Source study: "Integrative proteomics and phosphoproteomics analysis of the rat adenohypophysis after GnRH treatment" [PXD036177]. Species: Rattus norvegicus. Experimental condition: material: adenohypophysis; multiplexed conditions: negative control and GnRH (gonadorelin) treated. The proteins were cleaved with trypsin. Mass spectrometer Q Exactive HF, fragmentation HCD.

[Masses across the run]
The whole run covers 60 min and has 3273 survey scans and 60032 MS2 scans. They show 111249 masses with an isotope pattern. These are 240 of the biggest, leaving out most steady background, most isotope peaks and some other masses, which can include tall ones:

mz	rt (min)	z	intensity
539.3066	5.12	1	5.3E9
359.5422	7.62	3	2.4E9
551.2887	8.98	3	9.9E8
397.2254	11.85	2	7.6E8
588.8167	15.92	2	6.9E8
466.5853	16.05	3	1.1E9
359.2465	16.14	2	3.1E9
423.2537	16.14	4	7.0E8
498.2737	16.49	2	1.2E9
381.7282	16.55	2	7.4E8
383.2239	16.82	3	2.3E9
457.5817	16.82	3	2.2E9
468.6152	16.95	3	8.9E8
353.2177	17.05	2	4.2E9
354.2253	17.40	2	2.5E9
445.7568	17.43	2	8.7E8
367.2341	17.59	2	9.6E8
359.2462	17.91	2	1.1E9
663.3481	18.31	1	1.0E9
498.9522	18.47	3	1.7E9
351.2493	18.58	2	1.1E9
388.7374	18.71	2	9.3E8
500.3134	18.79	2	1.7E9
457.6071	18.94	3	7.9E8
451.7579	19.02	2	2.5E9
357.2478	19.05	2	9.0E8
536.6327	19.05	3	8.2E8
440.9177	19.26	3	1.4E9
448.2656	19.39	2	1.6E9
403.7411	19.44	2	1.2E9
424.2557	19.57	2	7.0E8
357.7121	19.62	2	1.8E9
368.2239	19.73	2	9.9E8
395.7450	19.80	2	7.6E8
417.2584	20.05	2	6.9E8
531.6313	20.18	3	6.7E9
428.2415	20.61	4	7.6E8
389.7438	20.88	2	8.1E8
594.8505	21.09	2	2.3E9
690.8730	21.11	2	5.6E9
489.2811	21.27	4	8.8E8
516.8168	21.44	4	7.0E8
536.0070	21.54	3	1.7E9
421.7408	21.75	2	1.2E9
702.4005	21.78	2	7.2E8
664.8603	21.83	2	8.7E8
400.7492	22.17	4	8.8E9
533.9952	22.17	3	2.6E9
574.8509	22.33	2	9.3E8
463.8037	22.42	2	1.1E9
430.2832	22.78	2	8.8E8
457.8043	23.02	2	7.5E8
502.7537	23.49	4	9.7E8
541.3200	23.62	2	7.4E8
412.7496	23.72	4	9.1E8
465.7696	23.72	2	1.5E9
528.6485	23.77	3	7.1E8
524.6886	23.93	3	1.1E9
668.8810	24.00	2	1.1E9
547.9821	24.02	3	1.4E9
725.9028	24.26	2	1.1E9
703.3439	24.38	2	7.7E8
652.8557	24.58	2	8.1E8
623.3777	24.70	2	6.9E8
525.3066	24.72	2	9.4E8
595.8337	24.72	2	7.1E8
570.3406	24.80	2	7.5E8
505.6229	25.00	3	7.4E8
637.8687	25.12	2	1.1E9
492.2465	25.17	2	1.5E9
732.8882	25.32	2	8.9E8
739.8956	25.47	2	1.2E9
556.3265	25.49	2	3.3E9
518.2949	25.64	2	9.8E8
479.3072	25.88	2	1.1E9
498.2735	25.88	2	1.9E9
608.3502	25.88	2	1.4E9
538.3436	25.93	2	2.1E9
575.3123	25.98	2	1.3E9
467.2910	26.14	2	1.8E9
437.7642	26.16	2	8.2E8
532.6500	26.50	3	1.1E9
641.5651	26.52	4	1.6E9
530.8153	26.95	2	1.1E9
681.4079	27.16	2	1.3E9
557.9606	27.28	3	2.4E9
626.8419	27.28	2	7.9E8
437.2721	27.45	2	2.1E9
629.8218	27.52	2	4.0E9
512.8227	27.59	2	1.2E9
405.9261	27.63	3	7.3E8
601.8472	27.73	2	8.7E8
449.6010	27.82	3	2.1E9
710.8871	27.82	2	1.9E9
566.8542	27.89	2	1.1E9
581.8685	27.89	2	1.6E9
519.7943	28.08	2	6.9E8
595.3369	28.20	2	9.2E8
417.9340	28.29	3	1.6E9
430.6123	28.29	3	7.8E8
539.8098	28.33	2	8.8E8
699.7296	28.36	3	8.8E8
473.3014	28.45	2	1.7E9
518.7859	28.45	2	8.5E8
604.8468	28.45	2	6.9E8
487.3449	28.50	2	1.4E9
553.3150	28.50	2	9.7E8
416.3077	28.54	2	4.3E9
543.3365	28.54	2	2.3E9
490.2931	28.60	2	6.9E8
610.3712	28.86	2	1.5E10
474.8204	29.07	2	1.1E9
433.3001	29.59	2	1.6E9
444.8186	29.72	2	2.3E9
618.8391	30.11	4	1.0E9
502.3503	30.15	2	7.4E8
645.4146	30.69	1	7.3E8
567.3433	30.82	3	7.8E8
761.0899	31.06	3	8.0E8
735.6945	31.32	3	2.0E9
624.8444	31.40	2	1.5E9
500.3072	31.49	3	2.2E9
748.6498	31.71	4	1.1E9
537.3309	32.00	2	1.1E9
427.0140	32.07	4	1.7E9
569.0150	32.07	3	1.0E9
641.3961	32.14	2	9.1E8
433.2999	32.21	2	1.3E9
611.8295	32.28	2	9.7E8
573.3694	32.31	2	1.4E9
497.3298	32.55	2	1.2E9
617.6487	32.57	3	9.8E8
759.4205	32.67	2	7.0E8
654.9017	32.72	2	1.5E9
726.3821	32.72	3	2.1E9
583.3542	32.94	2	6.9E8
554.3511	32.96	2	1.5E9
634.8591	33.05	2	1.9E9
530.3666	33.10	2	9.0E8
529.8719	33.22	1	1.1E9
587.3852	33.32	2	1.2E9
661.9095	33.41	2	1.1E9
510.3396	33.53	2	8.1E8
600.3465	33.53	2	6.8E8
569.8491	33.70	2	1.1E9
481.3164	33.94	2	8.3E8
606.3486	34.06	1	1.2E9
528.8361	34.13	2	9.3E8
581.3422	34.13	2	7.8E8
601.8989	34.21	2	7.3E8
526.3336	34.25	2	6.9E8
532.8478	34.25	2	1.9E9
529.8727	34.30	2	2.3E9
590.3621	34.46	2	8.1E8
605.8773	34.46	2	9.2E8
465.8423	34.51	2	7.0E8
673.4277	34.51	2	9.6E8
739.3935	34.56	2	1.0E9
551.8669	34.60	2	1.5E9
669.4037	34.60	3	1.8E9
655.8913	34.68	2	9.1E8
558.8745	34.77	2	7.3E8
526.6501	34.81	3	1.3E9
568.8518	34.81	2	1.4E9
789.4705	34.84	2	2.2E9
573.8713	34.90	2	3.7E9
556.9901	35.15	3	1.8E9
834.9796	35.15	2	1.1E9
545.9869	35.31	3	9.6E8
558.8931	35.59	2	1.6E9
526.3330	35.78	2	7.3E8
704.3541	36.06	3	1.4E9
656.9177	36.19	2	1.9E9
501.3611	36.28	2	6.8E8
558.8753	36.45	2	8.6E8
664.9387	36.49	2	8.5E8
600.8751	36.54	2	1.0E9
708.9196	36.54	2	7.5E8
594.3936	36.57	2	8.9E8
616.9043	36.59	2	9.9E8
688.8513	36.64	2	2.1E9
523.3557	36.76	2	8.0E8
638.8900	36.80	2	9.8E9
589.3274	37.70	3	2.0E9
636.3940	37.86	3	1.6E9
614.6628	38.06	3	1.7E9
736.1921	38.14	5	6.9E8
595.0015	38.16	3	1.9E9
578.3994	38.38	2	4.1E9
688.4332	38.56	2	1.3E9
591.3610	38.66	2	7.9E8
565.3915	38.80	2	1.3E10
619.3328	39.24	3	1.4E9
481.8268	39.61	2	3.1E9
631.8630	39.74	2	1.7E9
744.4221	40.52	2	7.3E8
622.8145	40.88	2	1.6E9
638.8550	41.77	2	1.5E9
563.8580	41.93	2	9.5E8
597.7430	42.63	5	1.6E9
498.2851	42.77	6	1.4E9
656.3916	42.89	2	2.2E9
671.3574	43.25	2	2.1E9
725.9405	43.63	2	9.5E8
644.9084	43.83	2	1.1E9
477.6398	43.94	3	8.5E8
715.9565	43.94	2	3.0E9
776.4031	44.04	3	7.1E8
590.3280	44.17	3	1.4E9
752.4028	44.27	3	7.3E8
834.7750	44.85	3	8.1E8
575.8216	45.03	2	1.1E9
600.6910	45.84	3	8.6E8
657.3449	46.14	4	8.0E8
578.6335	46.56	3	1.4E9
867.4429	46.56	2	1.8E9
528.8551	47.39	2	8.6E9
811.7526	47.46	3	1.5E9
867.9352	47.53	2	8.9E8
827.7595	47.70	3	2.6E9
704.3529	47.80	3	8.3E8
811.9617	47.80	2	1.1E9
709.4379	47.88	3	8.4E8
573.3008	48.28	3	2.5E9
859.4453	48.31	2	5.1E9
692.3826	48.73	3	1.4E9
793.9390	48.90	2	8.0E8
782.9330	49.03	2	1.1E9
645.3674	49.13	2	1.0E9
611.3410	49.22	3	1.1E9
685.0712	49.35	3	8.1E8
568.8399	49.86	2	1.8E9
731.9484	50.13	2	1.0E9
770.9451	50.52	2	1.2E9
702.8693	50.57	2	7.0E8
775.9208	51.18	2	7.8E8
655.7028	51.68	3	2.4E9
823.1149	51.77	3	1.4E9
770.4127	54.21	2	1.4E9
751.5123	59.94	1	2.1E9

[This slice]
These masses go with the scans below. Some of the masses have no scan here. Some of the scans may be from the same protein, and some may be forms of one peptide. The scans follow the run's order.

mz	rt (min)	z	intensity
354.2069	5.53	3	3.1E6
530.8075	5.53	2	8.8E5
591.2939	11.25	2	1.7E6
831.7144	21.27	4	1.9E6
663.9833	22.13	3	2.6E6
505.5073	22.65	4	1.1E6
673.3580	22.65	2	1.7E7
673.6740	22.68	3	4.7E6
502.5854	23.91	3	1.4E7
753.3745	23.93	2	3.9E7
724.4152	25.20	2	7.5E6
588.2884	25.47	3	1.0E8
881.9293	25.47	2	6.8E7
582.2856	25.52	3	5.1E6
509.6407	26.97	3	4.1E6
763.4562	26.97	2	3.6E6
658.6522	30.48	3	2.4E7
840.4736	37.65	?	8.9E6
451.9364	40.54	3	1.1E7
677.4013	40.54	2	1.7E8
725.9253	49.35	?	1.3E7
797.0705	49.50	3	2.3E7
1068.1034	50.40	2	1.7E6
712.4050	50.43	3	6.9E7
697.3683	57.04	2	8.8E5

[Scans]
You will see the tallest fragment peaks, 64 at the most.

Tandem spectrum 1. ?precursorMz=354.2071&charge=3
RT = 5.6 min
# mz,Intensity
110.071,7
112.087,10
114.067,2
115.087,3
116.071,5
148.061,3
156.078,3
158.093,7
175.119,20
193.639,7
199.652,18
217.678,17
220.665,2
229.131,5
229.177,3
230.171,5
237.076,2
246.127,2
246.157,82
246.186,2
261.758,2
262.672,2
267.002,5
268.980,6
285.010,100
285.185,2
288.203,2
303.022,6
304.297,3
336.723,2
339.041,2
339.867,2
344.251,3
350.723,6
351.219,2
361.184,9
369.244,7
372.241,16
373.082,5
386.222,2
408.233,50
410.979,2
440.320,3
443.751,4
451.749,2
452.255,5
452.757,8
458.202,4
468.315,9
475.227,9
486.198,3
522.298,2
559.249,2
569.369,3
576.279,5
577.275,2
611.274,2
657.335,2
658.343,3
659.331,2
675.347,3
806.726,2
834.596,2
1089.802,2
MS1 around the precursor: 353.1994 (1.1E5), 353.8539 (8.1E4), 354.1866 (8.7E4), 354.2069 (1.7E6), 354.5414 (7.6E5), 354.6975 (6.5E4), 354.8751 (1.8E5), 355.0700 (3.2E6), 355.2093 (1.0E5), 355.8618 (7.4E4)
Suggested sequence: [+229.1629]-RVTNDAR
Conf.: 99%
From: Synaptosomal-associated protein 25 (Snap25, P60881)
Interpreted peaks: 175.119 (y1); 246.157 (y2); 361.184 (y3); 475.227 (y4); 576.279 (y5); 675.347 (y6); 193.639 (b1++); 350.723 (b4++); 408.233 (b5++); 443.751 (b6++); 158.093 (y1-NH3); 229.131 (y2-NH3); 458.202 (y4-NH3); 559.249 (y5-NH3); 657.335 (y6-H2O); 468.315 (b2-NH3); 285.185 (b3-NH3++); 112.087 (immonium R-NH3); 230.171 (tag ion)

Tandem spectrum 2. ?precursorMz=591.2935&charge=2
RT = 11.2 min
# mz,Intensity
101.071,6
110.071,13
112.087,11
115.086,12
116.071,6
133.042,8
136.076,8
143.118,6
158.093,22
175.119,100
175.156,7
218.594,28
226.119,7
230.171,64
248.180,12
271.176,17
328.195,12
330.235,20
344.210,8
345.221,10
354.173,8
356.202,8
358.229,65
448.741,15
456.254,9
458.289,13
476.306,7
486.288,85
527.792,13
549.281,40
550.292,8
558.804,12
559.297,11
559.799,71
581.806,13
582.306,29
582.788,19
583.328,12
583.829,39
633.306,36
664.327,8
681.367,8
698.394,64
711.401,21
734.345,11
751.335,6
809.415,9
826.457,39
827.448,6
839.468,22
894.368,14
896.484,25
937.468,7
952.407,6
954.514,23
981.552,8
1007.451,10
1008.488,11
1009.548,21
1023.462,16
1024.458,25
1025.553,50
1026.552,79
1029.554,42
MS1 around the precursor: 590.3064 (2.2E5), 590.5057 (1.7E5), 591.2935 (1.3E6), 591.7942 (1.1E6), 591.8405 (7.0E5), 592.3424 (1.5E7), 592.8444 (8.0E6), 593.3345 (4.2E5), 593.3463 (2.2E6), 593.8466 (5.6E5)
Suggested sequence: [+229.1629]-NSSDTC[+57.0215]LR
Conf.: 99%
From: TBC domain-containing protein (Tbc1d22b, A6JJV3)
Interpreted peaks: 175.119 (y1); 549.281 (y4); 751.335 (y6); 344.210 (b1); 633.306 (b4); 734.345 (b5); 894.368 (b6); 1007.451 (b7); 158.093 (y1-NH3); 271.176 (y2-NH3); 582.788 (parent-NH3++); 112.087 (immonium R-NH3); 133.042 (immonium C(cam))

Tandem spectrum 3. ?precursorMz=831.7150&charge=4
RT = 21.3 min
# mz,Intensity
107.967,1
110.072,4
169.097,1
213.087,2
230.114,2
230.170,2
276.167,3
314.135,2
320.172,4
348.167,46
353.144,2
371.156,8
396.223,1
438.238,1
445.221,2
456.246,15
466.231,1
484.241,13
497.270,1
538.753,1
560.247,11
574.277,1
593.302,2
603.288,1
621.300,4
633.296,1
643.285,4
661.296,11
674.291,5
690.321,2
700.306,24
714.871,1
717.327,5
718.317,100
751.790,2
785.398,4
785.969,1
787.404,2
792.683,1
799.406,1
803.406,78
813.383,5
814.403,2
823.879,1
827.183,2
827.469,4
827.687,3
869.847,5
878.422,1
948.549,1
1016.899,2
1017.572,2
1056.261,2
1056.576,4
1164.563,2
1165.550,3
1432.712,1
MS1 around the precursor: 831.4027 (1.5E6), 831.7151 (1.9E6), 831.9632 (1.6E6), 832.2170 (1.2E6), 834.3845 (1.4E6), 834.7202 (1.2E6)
Suggested sequence: [+229.1629]-NEEN[+0.9840]GAPEK[+229.1629]PVEK[+229.1629]PQEK[+229.1629]PETR
Conf.: 25%
Runners-up: [+229.1629]-N[+0.9840]EENGAPEK[+229.1629]PVEK[+229.1629]PQEK[+229.1629]PETR - 5%; something unlisted - 70%
The fragments leave the site open.
From: La ribonucleoprotein 4 (Larp4, A0A8I6ABX4), if the peptide is right
Interpreted peaks, assuming the first: 276.167 (y2); 785.969 (y9++); 948.549 (y12++); 751.790 (y13+++); 869.847 (y17+++); 717.327 (b4); 714.871 (b9++); 1016.899 (b19+++); 700.306 (b4-NH3); 230.170 (tag ion)

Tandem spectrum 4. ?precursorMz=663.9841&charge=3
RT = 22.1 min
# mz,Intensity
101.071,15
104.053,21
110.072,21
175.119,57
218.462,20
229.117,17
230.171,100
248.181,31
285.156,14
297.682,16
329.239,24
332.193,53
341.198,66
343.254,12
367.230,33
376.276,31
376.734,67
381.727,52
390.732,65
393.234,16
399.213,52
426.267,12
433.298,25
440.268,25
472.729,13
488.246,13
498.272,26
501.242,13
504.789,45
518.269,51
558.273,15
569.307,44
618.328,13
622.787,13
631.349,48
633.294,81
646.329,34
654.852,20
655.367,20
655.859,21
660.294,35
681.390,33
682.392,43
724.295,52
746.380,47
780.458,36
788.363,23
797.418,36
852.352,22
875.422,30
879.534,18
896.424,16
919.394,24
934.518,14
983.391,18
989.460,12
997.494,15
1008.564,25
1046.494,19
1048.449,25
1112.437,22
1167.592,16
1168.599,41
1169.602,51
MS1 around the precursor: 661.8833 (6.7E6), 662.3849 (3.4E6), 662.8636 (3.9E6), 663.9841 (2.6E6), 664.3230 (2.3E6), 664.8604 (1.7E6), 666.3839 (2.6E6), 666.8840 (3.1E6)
Suggested sequence: [+229.1629]-HMALDM[+15.9949]GNEIDTQNR
Conf.: 99%
From: Synaptosomal-associated protein 25 (Snap25, P60881)
Interpreted peaks: 175.119 (y1); 518.269 (y4); 633.294 (y5); 746.380 (y6); 875.422 (y7); 989.460 (y8); 1046.494 (y9); 367.230 (b1); 498.272 (b2); 569.307 (b3); 285.156 (b3++); 682.392 (b4); 797.418 (b5); 399.213 (b5++); 472.729 (b6++); 501.242 (b7++); 622.787 (b9++); 101.071 (immonium Q); 104.053 (immonium M); 110.072 (immonium H); 230.171 (tag ion)

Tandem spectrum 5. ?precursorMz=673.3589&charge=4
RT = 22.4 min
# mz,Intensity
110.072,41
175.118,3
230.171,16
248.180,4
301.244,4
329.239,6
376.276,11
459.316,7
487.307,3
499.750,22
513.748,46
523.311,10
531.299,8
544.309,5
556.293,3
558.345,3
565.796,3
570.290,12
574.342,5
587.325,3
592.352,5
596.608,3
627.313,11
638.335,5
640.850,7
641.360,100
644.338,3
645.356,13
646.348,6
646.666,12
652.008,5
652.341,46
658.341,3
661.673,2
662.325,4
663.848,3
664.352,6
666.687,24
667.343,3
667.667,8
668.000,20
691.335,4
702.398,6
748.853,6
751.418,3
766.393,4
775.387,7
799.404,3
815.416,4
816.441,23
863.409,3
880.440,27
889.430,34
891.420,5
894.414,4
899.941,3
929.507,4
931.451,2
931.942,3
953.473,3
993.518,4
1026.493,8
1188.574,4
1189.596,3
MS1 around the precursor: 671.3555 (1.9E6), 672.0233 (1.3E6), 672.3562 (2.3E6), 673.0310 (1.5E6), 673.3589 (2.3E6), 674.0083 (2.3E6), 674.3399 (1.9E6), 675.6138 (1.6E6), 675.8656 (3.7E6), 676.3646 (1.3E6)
Suggested sequence: [+229.1629]-VEEGMNHINQDMK[+229.1629]EAEK[+229.1629] at M+1
Conf.: 90%
From: a variant or close relative of Synaptosomal-associated protein 25 (Snap25, P60881)
Interpreted peaks: 376.276 (y1); 329.239 (b1); 587.325 (b3); 775.387 (b5); 889.430 (b6); 1026.493 (b7); 513.748 (b7++); 570.290 (b8++); 627.313 (b9++); 691.335 (b10++); 748.853 (b11++); 487.307 (y2-H2O); 558.345 (y3-H2O); 646.348 (y7-NH3++); 301.244 (a1); 110.072 (immonium H); 230.171 (tag ion)

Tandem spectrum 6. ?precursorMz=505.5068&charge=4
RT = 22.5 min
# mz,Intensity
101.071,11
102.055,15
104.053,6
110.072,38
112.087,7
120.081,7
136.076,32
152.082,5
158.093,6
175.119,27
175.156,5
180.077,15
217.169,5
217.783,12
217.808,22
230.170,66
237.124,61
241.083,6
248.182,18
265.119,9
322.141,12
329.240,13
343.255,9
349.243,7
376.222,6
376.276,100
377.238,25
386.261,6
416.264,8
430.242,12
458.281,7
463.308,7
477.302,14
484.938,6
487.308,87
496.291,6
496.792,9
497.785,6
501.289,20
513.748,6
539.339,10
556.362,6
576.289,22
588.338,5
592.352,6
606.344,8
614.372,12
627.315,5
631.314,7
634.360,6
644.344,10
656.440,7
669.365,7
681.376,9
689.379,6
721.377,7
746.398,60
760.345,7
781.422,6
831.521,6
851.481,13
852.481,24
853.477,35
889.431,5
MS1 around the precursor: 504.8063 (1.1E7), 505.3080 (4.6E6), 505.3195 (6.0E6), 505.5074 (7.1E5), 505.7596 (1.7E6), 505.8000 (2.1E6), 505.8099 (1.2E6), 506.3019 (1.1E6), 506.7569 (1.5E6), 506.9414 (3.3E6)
Suggested sequence: [+229.1629]-VEEGMNHINQDM[+15.9949]K[+229.1629]
Conf.: 98%
From: a variant or close relative of Synaptosomal-associated protein 25 (Snap25, P60881)
Interpreted peaks: 376.276 (y1); 329.240 (b1); 458.281 (b2); 644.344 (b4); 889.431 (b6); 513.748 (b7++); 627.315 (b9++); 101.071 (immonium Q); 102.055 (immonium E); 104.053 (immonium M); 110.072 (immonium H); 230.170 (tag ion)

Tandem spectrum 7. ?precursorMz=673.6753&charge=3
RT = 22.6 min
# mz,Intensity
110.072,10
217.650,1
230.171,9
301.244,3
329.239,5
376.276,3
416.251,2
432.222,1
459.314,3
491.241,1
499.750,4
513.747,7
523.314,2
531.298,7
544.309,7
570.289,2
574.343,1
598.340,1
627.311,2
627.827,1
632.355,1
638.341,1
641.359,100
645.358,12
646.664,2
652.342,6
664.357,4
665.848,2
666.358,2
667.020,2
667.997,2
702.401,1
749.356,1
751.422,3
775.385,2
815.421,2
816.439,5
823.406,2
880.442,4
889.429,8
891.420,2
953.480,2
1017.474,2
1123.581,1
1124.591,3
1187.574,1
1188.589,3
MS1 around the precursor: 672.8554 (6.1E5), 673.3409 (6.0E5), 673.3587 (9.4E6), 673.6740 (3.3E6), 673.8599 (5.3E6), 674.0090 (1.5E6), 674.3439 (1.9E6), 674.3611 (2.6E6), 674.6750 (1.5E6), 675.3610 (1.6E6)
The same neutral mass as scan 6, in a different charge state and at about the same time. Recurring here: that scan's b1, b6, b7++, b9++ and y1.
Suggested sequence: [+229.1629]-VEEGMNHINQDM[+15.9949]K[+229.1629]
Conf.: 99%
From: a variant or close relative of Synaptosomal-associated protein 25 (Snap25, P60881)
Interpreted peaks: 376.276 (y1); 523.314 (y2); 638.341 (y3); 880.442 (y5); 329.239 (b1); 775.385 (b5); 889.429 (b6); 513.747 (b7++); 570.289 (b8++); 627.311 (b9++); 459.314 (y2-CH4SO); 574.343 (y3-CH4SO); 702.401 (y4-CH4SO); 816.439 (y5-CH4SO); 301.244 (a1); 652.342 (parent-CH4SO+++); 667.997 (parent-NH3+++); 110.072 (immonium H); 230.171 (tag ion)
Looks chimeric with: [+229.1629]-VSDYEM[+15.9949]K[+229.1629], charge 2, m/z 673.36; its peaks: 531.298 (b3); 815.421 (y4); 823.406 (b5); 1017.474 (y6)

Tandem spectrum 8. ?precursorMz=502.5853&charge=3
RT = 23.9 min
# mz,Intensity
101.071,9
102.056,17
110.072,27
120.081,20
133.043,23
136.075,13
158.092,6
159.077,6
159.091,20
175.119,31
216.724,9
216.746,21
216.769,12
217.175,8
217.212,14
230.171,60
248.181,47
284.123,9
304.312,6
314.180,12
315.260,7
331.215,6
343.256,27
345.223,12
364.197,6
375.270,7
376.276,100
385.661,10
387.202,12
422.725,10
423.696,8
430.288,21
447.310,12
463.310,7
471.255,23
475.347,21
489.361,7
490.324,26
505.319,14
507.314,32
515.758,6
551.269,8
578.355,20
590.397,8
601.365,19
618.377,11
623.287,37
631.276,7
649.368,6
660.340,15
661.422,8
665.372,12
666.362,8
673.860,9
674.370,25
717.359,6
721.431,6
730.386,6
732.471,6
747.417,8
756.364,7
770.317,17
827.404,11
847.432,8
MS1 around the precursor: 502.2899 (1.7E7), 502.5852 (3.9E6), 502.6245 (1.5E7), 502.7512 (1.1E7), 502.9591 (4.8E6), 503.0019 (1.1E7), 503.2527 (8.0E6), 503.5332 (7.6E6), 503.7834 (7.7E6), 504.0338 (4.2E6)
Suggested sequence: [+229.1629]-YDDM[+15.9949]ASAMK[+229.1629]
Conf.: 99%
From: 14-3-3 protein eta (Ywhah, P68511)
Interpreted peaks: 376.276 (y1); 507.314 (y2); 578.355 (y3); 665.372 (y4); 623.287 (b3); 770.317 (b4); 136.075 (immonium Y); 230.171 (tag ion)

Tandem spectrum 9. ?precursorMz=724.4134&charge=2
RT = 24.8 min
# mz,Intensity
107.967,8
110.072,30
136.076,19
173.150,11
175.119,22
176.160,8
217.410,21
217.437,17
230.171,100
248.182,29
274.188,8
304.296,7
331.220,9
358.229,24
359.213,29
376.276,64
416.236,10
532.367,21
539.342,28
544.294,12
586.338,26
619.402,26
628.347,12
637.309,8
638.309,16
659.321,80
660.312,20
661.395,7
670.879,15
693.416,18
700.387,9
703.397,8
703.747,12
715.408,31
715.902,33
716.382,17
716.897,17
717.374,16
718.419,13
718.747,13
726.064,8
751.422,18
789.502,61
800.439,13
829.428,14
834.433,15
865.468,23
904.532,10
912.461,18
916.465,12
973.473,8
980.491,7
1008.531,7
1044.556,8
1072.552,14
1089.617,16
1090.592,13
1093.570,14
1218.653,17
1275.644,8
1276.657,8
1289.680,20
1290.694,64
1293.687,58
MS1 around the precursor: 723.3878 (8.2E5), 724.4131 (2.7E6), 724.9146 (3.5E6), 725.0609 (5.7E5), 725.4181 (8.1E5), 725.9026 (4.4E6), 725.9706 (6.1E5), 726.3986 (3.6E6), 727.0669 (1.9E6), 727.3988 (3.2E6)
Suggested sequence: [+229.1629]-Q[+0.9840]GQDGLSGVK[+229.1629]
Conf.: 95%
From: Endoplasmic reticulum resident protein 29 (Erp29, P52555)
Interpreted peaks: 376.276 (y1); 532.367 (y3); 619.402 (y4); 789.502 (y6); 904.532 (y7); 1089.617 (y9); 359.213 (b1); 416.236 (b2); 544.294 (b3); 659.321 (b4); 829.428 (b6); 916.465 (b7); 973.473 (b8); 1072.552 (b9); 358.229 (y5-NH3++); 331.220 (a1); 1044.556 (a9); 715.408 (parent-H2O++); 715.902 (parent-NH3++); 230.171 (tag ion)

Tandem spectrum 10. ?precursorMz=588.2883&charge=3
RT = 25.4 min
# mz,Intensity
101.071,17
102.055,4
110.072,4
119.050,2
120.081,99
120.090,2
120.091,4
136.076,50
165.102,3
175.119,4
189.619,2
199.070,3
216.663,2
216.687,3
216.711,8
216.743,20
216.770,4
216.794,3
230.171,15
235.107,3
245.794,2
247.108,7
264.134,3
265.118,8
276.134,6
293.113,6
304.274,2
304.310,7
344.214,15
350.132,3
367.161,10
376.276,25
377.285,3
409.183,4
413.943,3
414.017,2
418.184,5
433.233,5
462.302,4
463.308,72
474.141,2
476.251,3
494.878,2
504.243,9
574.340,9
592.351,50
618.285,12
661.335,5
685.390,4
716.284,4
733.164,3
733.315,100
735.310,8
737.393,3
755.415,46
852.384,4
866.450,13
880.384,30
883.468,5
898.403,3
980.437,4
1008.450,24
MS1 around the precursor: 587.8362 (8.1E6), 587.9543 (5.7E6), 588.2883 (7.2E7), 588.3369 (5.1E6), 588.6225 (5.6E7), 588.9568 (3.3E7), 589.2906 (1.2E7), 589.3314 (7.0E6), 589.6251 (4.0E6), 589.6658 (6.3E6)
Suggested sequence: [+229.1629]-NC[+57.0215]NDFQYESK[+229.1629]
Conf.: 99%
From: 14-3-3 protein eta (Ywhah, P68511)
Interpreted peaks: 376.276 (y1); 463.308 (y2); 592.351 (y3); 755.415 (y4); 883.468 (y5); 344.214 (b1); 504.243 (b2); 618.285 (b3); 733.315 (b4); 880.384 (b5); 1008.450 (b6); 574.340 (y3-H2O); 866.450 (y5-NH3); 433.233 (y5-H2O++); 716.284 (b4-NH3); 476.251 (a2); 852.384 (a5); 265.118 (int(YE-CO)); 276.134 (int(FQ)); 293.113 (int(YE)); 101.071 (immonium Q); 102.055 (immonium E); 120.081 (immonium F); 136.076 (immonium Y); 230.171 (tag ion)

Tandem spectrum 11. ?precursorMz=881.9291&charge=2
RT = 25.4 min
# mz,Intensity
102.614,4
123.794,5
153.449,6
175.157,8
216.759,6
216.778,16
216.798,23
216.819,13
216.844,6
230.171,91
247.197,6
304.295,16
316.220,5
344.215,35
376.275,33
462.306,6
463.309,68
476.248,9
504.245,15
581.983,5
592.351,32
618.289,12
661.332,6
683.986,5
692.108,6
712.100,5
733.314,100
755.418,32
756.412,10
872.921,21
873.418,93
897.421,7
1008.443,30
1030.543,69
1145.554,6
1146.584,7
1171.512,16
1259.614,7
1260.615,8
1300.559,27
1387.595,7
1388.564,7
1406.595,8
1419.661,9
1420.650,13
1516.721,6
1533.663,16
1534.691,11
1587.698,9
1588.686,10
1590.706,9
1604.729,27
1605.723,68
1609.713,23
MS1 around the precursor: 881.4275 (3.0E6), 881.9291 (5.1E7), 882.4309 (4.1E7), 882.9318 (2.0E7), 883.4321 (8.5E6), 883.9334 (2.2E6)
Same neutral mass as scan 10, in a different charge state and at about the same time. Recurring here: scan 10's b2, b3, b4, b6, y1, y2, y3 and y4.
Suggested sequence: [+229.1629]-NC[+57.0215]NDFQYESK[+229.1629]
Conf.: 99%
From: 14-3-3 protein eta (Ywhah, P68511)
Interpreted peaks: 376.275 (y1); 463.309 (y2); 592.351 (y3); 755.418 (y4); 1030.543 (y6); 1259.614 (y8); 1419.661 (y9); 344.215 (b1); 504.245 (b2); 618.289 (b3); 733.314 (b4); 1008.443 (b6); 1171.512 (b7); 1300.559 (b8); 1387.595 (b9); 316.220 (a1); 476.248 (a2); 872.921 (parent-H2O++); 873.418 (parent-NH3++); 230.171 (tag ion); 1260.615 (y8 isotope)

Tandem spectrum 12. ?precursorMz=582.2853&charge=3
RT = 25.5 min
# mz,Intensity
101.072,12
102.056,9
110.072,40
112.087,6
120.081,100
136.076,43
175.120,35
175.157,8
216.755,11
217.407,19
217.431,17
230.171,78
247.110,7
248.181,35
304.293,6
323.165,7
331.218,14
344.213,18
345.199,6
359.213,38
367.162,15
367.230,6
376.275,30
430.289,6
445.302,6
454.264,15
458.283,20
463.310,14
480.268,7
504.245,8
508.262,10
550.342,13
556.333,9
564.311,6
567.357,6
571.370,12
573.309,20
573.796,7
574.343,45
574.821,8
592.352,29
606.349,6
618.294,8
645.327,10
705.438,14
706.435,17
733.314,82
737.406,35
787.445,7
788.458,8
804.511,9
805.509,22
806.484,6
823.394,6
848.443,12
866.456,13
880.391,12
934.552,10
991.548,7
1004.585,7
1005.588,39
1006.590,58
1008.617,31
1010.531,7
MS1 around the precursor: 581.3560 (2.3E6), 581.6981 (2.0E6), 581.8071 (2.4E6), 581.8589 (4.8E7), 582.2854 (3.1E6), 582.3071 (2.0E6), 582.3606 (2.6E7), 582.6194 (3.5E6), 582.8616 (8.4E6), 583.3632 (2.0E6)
Against scan 10, the neutral mass is about 18.01 Da lighter. The peaks in common include that scan's b1, b2, b3, b4, b5, y1 and y2. Shifted by that mass: that scan's y3 to 574.343, y4 to 737.406.
Suggested sequence: [+229.1629]-NC[+57.0215]NDFQYE[-18.0106]SK[+229.1629]
Conf.: 85%
Runners-up: something unlisted - 15%
From: 14-3-3 protein eta (Ywhah, P68511)
Interpreted peaks: 376.275 (y1); 463.310 (y2); 574.343 (y3); 737.406 (y4); 344.213 (b1); 504.245 (b2); 618.294 (b3); 733.314 (b4); 880.391 (b5); 445.302 (y2-H2O); 556.333 (y3-H2O); 848.443 (y5-NH3); 101.072 (immonium Q); 120.081 (immonium F); 136.076 (immonium Y); 230.171 (tag ion)

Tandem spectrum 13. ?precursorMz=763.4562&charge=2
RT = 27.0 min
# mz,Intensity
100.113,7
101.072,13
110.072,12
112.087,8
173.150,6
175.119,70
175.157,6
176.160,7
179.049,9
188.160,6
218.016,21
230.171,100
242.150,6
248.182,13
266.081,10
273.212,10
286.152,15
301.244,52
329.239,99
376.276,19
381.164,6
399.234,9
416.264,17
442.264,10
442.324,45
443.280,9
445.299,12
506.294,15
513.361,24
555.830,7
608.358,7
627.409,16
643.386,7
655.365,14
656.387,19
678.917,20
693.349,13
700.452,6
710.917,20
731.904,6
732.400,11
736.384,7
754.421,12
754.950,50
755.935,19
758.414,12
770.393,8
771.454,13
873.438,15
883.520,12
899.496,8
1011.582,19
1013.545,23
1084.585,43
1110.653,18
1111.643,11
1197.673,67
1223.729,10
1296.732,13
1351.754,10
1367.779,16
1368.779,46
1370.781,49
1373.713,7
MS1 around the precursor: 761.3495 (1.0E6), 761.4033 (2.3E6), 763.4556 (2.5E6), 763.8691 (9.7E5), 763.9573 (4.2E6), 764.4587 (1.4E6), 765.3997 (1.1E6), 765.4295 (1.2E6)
Suggested sequence: [+229.1629]-VIANQQQVLQR
Conf.: 99%
From: Prostate tumor-overexpressed gene 1 protein homolog (Ptov1, Q5U2W6)
Interpreted peaks: 175.119 (y1); 416.264 (y3); 643.386 (y5); 771.454 (y6); 899.496 (y7); 1013.545 (y8); 1084.585 (y9); 1197.673 (y10); 329.239 (b1); 442.324 (b2); 513.361 (b3); 627.409 (b4); 883.520 (b6); 1011.582 (b7); 1110.653 (b8); 1223.729 (b9); 286.152 (y2-NH3); 399.234 (y3-NH3); 754.421 (y6-NH3); 301.244 (a1); 754.950 (parent-NH3++); 242.150 (int(LQ)); 101.072 (immonium Q); 112.087 (immonium R-NH3); 230.171 (tag ion)
Looks chimeric with: [+229.1629]-VNPDDVGGEALGR, charge 2, m/z 764.40; its peaks: 443.280 (b2); 655.365 (b4); 758.414 (y8); 770.393 (b5); 873.438 (y9)

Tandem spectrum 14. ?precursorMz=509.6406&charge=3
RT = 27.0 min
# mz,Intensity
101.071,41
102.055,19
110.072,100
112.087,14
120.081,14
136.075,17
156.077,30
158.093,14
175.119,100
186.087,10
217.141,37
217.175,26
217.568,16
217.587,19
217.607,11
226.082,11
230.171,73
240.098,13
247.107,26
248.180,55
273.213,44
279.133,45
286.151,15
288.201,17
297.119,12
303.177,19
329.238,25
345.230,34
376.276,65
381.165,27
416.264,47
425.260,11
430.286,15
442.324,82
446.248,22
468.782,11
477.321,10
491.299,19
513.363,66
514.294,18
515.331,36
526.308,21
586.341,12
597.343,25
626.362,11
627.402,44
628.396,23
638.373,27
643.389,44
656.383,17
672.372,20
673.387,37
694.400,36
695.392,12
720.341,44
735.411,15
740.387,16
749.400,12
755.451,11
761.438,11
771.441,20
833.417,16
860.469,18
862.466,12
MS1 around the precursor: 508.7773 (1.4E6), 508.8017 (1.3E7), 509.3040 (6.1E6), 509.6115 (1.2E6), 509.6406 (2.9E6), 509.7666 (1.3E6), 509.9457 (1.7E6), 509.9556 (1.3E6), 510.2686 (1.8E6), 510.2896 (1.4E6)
Suggested sequence: [+229.1629]-VIANQQQVLQR at M+1
Conf.: 99%
From: Prostate tumor-overexpressed gene 1 protein homolog (Ptov1, Q5U2W6)
Interpreted peaks: 175.119 (y1); 303.177 (y2); 416.264 (y3); 515.331 (y4); 643.389 (y5); 771.441 (y6); 329.238 (b1); 442.324 (b2); 513.363 (b3); 627.402 (b4); 755.451 (b5); 158.093 (y1-NH3); 286.151 (y2-NH3); 626.362 (y5-NH3); 101.071 (immonium Q); 112.087 (immonium R-NH3); 230.171 (tag ion)

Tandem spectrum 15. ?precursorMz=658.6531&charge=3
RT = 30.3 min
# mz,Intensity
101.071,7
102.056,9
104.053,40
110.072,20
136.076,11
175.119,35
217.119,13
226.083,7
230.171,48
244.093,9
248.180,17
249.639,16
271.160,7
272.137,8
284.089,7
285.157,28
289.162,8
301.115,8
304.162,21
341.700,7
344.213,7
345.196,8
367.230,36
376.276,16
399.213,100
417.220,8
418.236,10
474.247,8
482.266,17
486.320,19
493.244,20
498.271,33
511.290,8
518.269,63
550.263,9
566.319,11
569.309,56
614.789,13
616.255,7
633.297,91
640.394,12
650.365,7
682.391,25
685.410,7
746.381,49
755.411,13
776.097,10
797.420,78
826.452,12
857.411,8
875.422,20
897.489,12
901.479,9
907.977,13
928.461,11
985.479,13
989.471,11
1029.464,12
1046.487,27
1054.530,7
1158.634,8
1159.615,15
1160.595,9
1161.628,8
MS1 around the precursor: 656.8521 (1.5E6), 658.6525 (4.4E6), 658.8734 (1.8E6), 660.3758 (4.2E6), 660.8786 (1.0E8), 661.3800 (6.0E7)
Against scan 4, this peptide measures about 15.99 Da lighter. Recurring here: scan 4's b5++, y1, y4, y5, y6, y7, y8 and y9. Moved by the same mass, divided by the ion's charge: that scan's b7++ to 493.244, b9++ to 614.789.
Suggested sequence: [+229.1629]-HMALDMGNEIDTQNR
Conf.: 99%
From: Synaptosomal-associated protein 25 (Snap25, P60881)
Interpreted peaks: 175.119 (y1); 289.162 (y2); 417.220 (y3); 518.269 (y4); 633.297 (y5); 746.381 (y6); 875.422 (y7); 989.471 (y8); 1046.487 (y9); 367.230 (b1); 498.271 (b2); 249.639 (b2++); 569.309 (b3); 285.157 (b3++); 682.391 (b4); 341.700 (b4++); 797.420 (b5); 399.213 (b5++); 928.461 (b6); 985.479 (b7); 493.244 (b7++); 550.263 (b8++); 614.789 (b9++); 272.137 (y2-NH3); 857.411 (y7-H2O); 1029.464 (y9-NH3); 226.083 (int(NE-H2O)); 244.093 (int(NE)); 301.115 (int(GNE)); 101.071 (immonium Q); 102.056 (immonium E); 104.053 (immonium M); 110.072 (immonium H); 230.171 (tag ion)

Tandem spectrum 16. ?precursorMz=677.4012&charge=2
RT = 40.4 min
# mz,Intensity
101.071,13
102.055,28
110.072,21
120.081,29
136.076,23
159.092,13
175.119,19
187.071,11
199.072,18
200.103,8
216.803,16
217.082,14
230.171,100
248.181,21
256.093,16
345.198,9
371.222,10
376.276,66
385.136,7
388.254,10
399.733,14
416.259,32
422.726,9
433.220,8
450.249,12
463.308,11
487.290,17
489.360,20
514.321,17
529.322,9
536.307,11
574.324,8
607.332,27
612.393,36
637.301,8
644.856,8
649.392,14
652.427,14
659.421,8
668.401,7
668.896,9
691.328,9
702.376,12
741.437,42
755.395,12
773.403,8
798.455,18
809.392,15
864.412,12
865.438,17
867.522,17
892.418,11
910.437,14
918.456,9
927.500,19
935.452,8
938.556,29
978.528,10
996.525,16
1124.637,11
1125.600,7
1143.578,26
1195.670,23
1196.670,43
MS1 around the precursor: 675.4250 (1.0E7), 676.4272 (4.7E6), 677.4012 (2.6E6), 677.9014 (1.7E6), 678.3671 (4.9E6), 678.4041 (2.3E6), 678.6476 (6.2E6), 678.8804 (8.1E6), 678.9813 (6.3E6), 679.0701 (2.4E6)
Suggested sequence: [+229.1629]-WASQYLK[+229.1629]
Conf.: 99%
From: Endoplasmic reticulum resident protein 29 (Erp29, P52555)
Interpreted peaks: 376.276 (y1); 489.360 (y2); 652.427 (y3); 867.522 (y5); 938.556 (y6); 487.290 (b2); 574.324 (b3); 702.376 (b4); 865.438 (b5); 978.528 (b6); 388.254 (a1); 668.401 (parent-H2O++); 668.896 (parent-NH3++); 101.071 (immonium Q); 136.076 (immonium Y); 159.092 (immonium W); 230.171 (tag ion)

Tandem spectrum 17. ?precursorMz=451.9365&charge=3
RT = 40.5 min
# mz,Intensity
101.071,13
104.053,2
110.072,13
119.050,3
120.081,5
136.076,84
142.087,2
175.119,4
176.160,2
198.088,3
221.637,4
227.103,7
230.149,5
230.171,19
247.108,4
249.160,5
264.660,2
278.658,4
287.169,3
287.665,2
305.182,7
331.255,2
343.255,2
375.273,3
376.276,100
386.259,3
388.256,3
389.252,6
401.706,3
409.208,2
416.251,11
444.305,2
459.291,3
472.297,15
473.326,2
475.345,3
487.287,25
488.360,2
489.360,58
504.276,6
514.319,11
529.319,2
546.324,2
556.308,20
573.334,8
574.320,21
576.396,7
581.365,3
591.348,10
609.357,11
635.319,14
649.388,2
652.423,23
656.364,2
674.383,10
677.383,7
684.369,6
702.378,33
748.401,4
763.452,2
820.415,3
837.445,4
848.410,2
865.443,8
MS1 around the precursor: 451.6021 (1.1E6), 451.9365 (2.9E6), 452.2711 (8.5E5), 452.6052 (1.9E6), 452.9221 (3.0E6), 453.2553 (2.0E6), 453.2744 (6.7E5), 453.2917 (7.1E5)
Same neutral mass as scan 16, at another charge and at about the same time. Recurring here: that scan's b2, b3, b4, b5, y1, y2 and y3.
Suggested sequence: [+229.1629]-WASQYLK[+229.1629]
Conf.: 99%
From: Endoplasmic reticulum resident protein 29 (Erp29, P52555)
Interpreted peaks: 376.276 (y1); 489.360 (y2); 652.423 (y3); 416.251 (b1); 487.287 (b2); 574.320 (b3); 702.378 (b4); 865.443 (b5); 763.452 (y4-NH3); 556.308 (b3-H2O); 684.369 (b4-H2O); 848.410 (b5-NH3); 388.256 (a1); 459.291 (a2); 546.324 (a3); 674.383 (a4); 837.445 (a5); 101.071 (immonium Q); 136.076 (immonium Y); 230.171 (tag ion)

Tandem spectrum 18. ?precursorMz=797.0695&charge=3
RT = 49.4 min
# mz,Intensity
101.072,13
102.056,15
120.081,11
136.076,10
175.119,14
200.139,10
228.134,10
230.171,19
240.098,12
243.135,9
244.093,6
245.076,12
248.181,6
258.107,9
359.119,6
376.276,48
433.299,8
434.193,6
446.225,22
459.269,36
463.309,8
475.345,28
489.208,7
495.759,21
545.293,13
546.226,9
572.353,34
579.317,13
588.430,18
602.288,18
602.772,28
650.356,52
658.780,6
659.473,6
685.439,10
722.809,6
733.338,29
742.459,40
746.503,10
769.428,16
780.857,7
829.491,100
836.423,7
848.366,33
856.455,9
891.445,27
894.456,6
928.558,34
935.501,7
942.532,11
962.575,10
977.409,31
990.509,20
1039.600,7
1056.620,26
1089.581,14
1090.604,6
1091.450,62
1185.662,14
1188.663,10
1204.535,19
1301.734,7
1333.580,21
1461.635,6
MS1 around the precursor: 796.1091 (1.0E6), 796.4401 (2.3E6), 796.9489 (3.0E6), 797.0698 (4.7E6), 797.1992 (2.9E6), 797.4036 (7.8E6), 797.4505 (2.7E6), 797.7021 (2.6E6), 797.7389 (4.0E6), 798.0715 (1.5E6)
Suggested sequence: [+229.1629]-ENEMDENLEQVSGIIGNLR
Conf.: 99%
From: Synaptosomal-associated protein 25 (Snap25, P60881)
Interpreted peaks: 175.119 (y1); 459.269 (y4); 572.353 (y5); 685.439 (y6); 742.459 (y7); 829.491 (y8); 928.558 (y9); 1056.620 (y10); 1185.662 (y11); 894.456 (y16++); 733.338 (b4); 848.366 (b5); 977.409 (b6); 1091.450 (b7); 1204.535 (b8); 1333.580 (b9); 1461.635 (b10); 1039.600 (y10-NH3); 200.139 (int(NL-CO)); 228.134 (int(NL)); 240.098 (int(EQ-H2O)); 243.135 (int(LE)); 244.093 (int(NE)); 245.076 (int(DE)); 258.107 (int(EQ)); 359.119 (int(DEN)); 101.072 (immonium Q); 102.056 (immonium E); 230.171 (tag ion)

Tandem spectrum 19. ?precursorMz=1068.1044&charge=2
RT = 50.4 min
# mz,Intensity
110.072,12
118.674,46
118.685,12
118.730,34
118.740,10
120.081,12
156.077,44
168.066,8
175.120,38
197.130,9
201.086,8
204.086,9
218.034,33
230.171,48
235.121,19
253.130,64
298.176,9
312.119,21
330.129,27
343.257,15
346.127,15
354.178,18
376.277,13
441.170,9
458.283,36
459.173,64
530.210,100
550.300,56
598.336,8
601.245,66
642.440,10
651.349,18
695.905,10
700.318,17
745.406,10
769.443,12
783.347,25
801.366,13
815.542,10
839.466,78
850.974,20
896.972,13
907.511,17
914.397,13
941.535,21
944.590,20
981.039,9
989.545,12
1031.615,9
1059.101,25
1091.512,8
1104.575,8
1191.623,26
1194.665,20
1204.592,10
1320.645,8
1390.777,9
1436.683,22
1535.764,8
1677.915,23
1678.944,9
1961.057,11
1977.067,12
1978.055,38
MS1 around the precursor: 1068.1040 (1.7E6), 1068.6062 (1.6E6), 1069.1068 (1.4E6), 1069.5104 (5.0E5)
Suggested sequence: [+229.1629]-LDK[+229.1629]ESYPVFYLFR
Conf.: 99%
From: Endoplasmic reticulum resident protein 29 (Erp29, P52555)
Interpreted peaks: 175.120 (y1); 598.336 (y4); 745.406 (y5); 941.535 (y7); 1104.575 (y8); 1191.623 (y9); 1320.645 (y10); 1677.915 (y11); 839.466 (y11++); 896.972 (y12++); 343.257 (b1); 458.283 (b2); 815.542 (b3); 944.590 (b4); 1031.615 (b5); 1194.665 (b6); 1390.777 (b8); 695.905 (b8++); 769.443 (b9++); 850.974 (b10++); 907.511 (b11++); 1961.057 (b12); 981.039 (b12++); 1059.101 (parent-H2O++); 120.081 (immonium F); 230.171 (tag ion)

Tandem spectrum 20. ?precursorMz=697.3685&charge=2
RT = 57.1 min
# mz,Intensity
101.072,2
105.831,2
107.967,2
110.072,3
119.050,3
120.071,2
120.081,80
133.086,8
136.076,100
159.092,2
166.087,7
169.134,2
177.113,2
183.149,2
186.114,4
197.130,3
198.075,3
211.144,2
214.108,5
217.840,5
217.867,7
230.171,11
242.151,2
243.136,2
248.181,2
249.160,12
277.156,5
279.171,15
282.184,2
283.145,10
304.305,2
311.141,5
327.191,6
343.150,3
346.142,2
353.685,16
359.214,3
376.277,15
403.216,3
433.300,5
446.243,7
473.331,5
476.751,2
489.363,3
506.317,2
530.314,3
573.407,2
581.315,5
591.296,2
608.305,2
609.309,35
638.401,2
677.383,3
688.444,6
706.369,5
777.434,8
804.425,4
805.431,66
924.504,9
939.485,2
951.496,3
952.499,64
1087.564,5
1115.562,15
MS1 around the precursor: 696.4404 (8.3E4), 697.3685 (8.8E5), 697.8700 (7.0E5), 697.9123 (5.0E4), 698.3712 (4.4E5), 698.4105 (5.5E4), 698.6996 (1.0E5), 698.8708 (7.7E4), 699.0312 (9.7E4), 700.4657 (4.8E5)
Suggested sequence: [+229.1629]-ESYPVFYLF
Conf.: 99%
From: Endoplasmic reticulum resident protein 29 (Erp29, P52555)
Interpreted peaks: 166.087 (y1); 279.171 (y2); 359.214 (b1); 446.243 (b2); 609.309 (b3); 706.369 (b4); 805.431 (b5); 952.499 (b6); 1115.562 (b7); 591.296 (b3-H2O); 581.315 (a3); 777.434 (a5); 924.504 (a6); 1087.564 (a7); 169.134 (int(PV-CO)); 197.130 (int(PV)); 249.160 (int(YL-CO)); 277.156 (int(YL)); 283.145 (int(FY-CO)); 311.141 (int(FY)); 120.081 (immonium F); 136.076 (immonium Y); 230.171 (tag ion)

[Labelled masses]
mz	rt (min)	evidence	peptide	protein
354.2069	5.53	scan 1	[+229.1629]-RVTNDAR	Snap25
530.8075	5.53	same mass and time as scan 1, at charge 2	[+229.1629]-RVTNDAR	Snap25
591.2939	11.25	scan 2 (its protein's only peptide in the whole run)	[+229.1629]-NSSDTC[+57.0215]LR	Tbc1d22b (rests on one peptide)
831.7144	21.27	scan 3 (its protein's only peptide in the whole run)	[+229.1629]-NEEN[+0.9840]GAPEK[+229.1629]PVEK[+229.1629]PQEK[+229.1629]PETR (only a guess)	Larp4, if the peptide is right (rests on one peptide)
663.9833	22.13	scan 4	[+229.1629]-HMALDM[+15.9949]GNEIDTQNR	Snap25
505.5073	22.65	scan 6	[+229.1629]-VEEGMNHINQDM[+15.9949]K[+229.1629]	a variant or close relative of Snap25
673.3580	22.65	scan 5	[+229.1629]-VEEGMNHINQDMK[+229.1629]EAEK[+229.1629] at M+1	a variant or close relative of Snap25
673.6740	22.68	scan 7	[+229.1629]-VEEGMNHINQDM[+15.9949]K[+229.1629]	a variant or close relative of Snap25
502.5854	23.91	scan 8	[+229.1629]-YDDM[+15.9949]ASAMK[+229.1629]	Ywhah
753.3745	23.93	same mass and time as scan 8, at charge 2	[+229.1629]-YDDM[+15.9949]ASAMK[+229.1629]	Ywhah
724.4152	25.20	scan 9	[+229.1629]-Q[+0.9840]GQDGLSGVK[+229.1629]	Erp29
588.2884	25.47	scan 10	[+229.1629]-NC[+57.0215]NDFQYESK[+229.1629]	Ywhah
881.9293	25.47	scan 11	[+229.1629]-NC[+57.0215]NDFQYESK[+229.1629]	Ywhah
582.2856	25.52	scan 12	[+229.1629]-NC[+57.0215]NDFQYE[-18.0106]SK[+229.1629]	Ywhah
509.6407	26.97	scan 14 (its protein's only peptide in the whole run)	[+229.1629]-VIANQQQVLQR at M+1	Ptov1 (rests on one peptide)
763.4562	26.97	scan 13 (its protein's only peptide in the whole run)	[+229.1629]-VIANQQQVLQR	Ptov1 (rests on one peptide)
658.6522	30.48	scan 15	[+229.1629]-HMALDMGNEIDTQNR	Snap25
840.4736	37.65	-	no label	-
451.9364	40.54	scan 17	[+229.1629]-WASQYLK[+229.1629]	Erp29
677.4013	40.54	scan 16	[+229.1629]-WASQYLK[+229.1629]	Erp29
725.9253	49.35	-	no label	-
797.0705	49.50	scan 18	[+229.1629]-ENEMDENLEQVSGIIGNLR	Snap25
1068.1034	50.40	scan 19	[+229.1629]-LDK[+229.1629]ESYPVFYLFR	Erp29
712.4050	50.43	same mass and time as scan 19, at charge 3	[+229.1629]-LDK[+229.1629]ESYPVFYLFR	Erp29
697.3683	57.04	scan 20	[+229.1629]-ESYPVFYLF	Erp29

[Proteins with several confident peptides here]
- Scans 1, 4, 5, 6, 7, 15 and 18: 5 peptides of Synaptosomal-associated protein 25 (Snap25, P60881) or of its close relatives.
- Scans 8, 10, 11 and 12: 2 peptides of 14-3-3 protein eta (Ywhah, P68511). These scans cover residues 20-28 and 111-120 of its 246 residues.
- Scans 9, 16, 17, 19 and 20: 4 peptides of Endoplasmic reticulum resident protein 29 (Erp29, P52555). These scans cover residues 110-122, 183-192 and 198-204 of its 260 residues.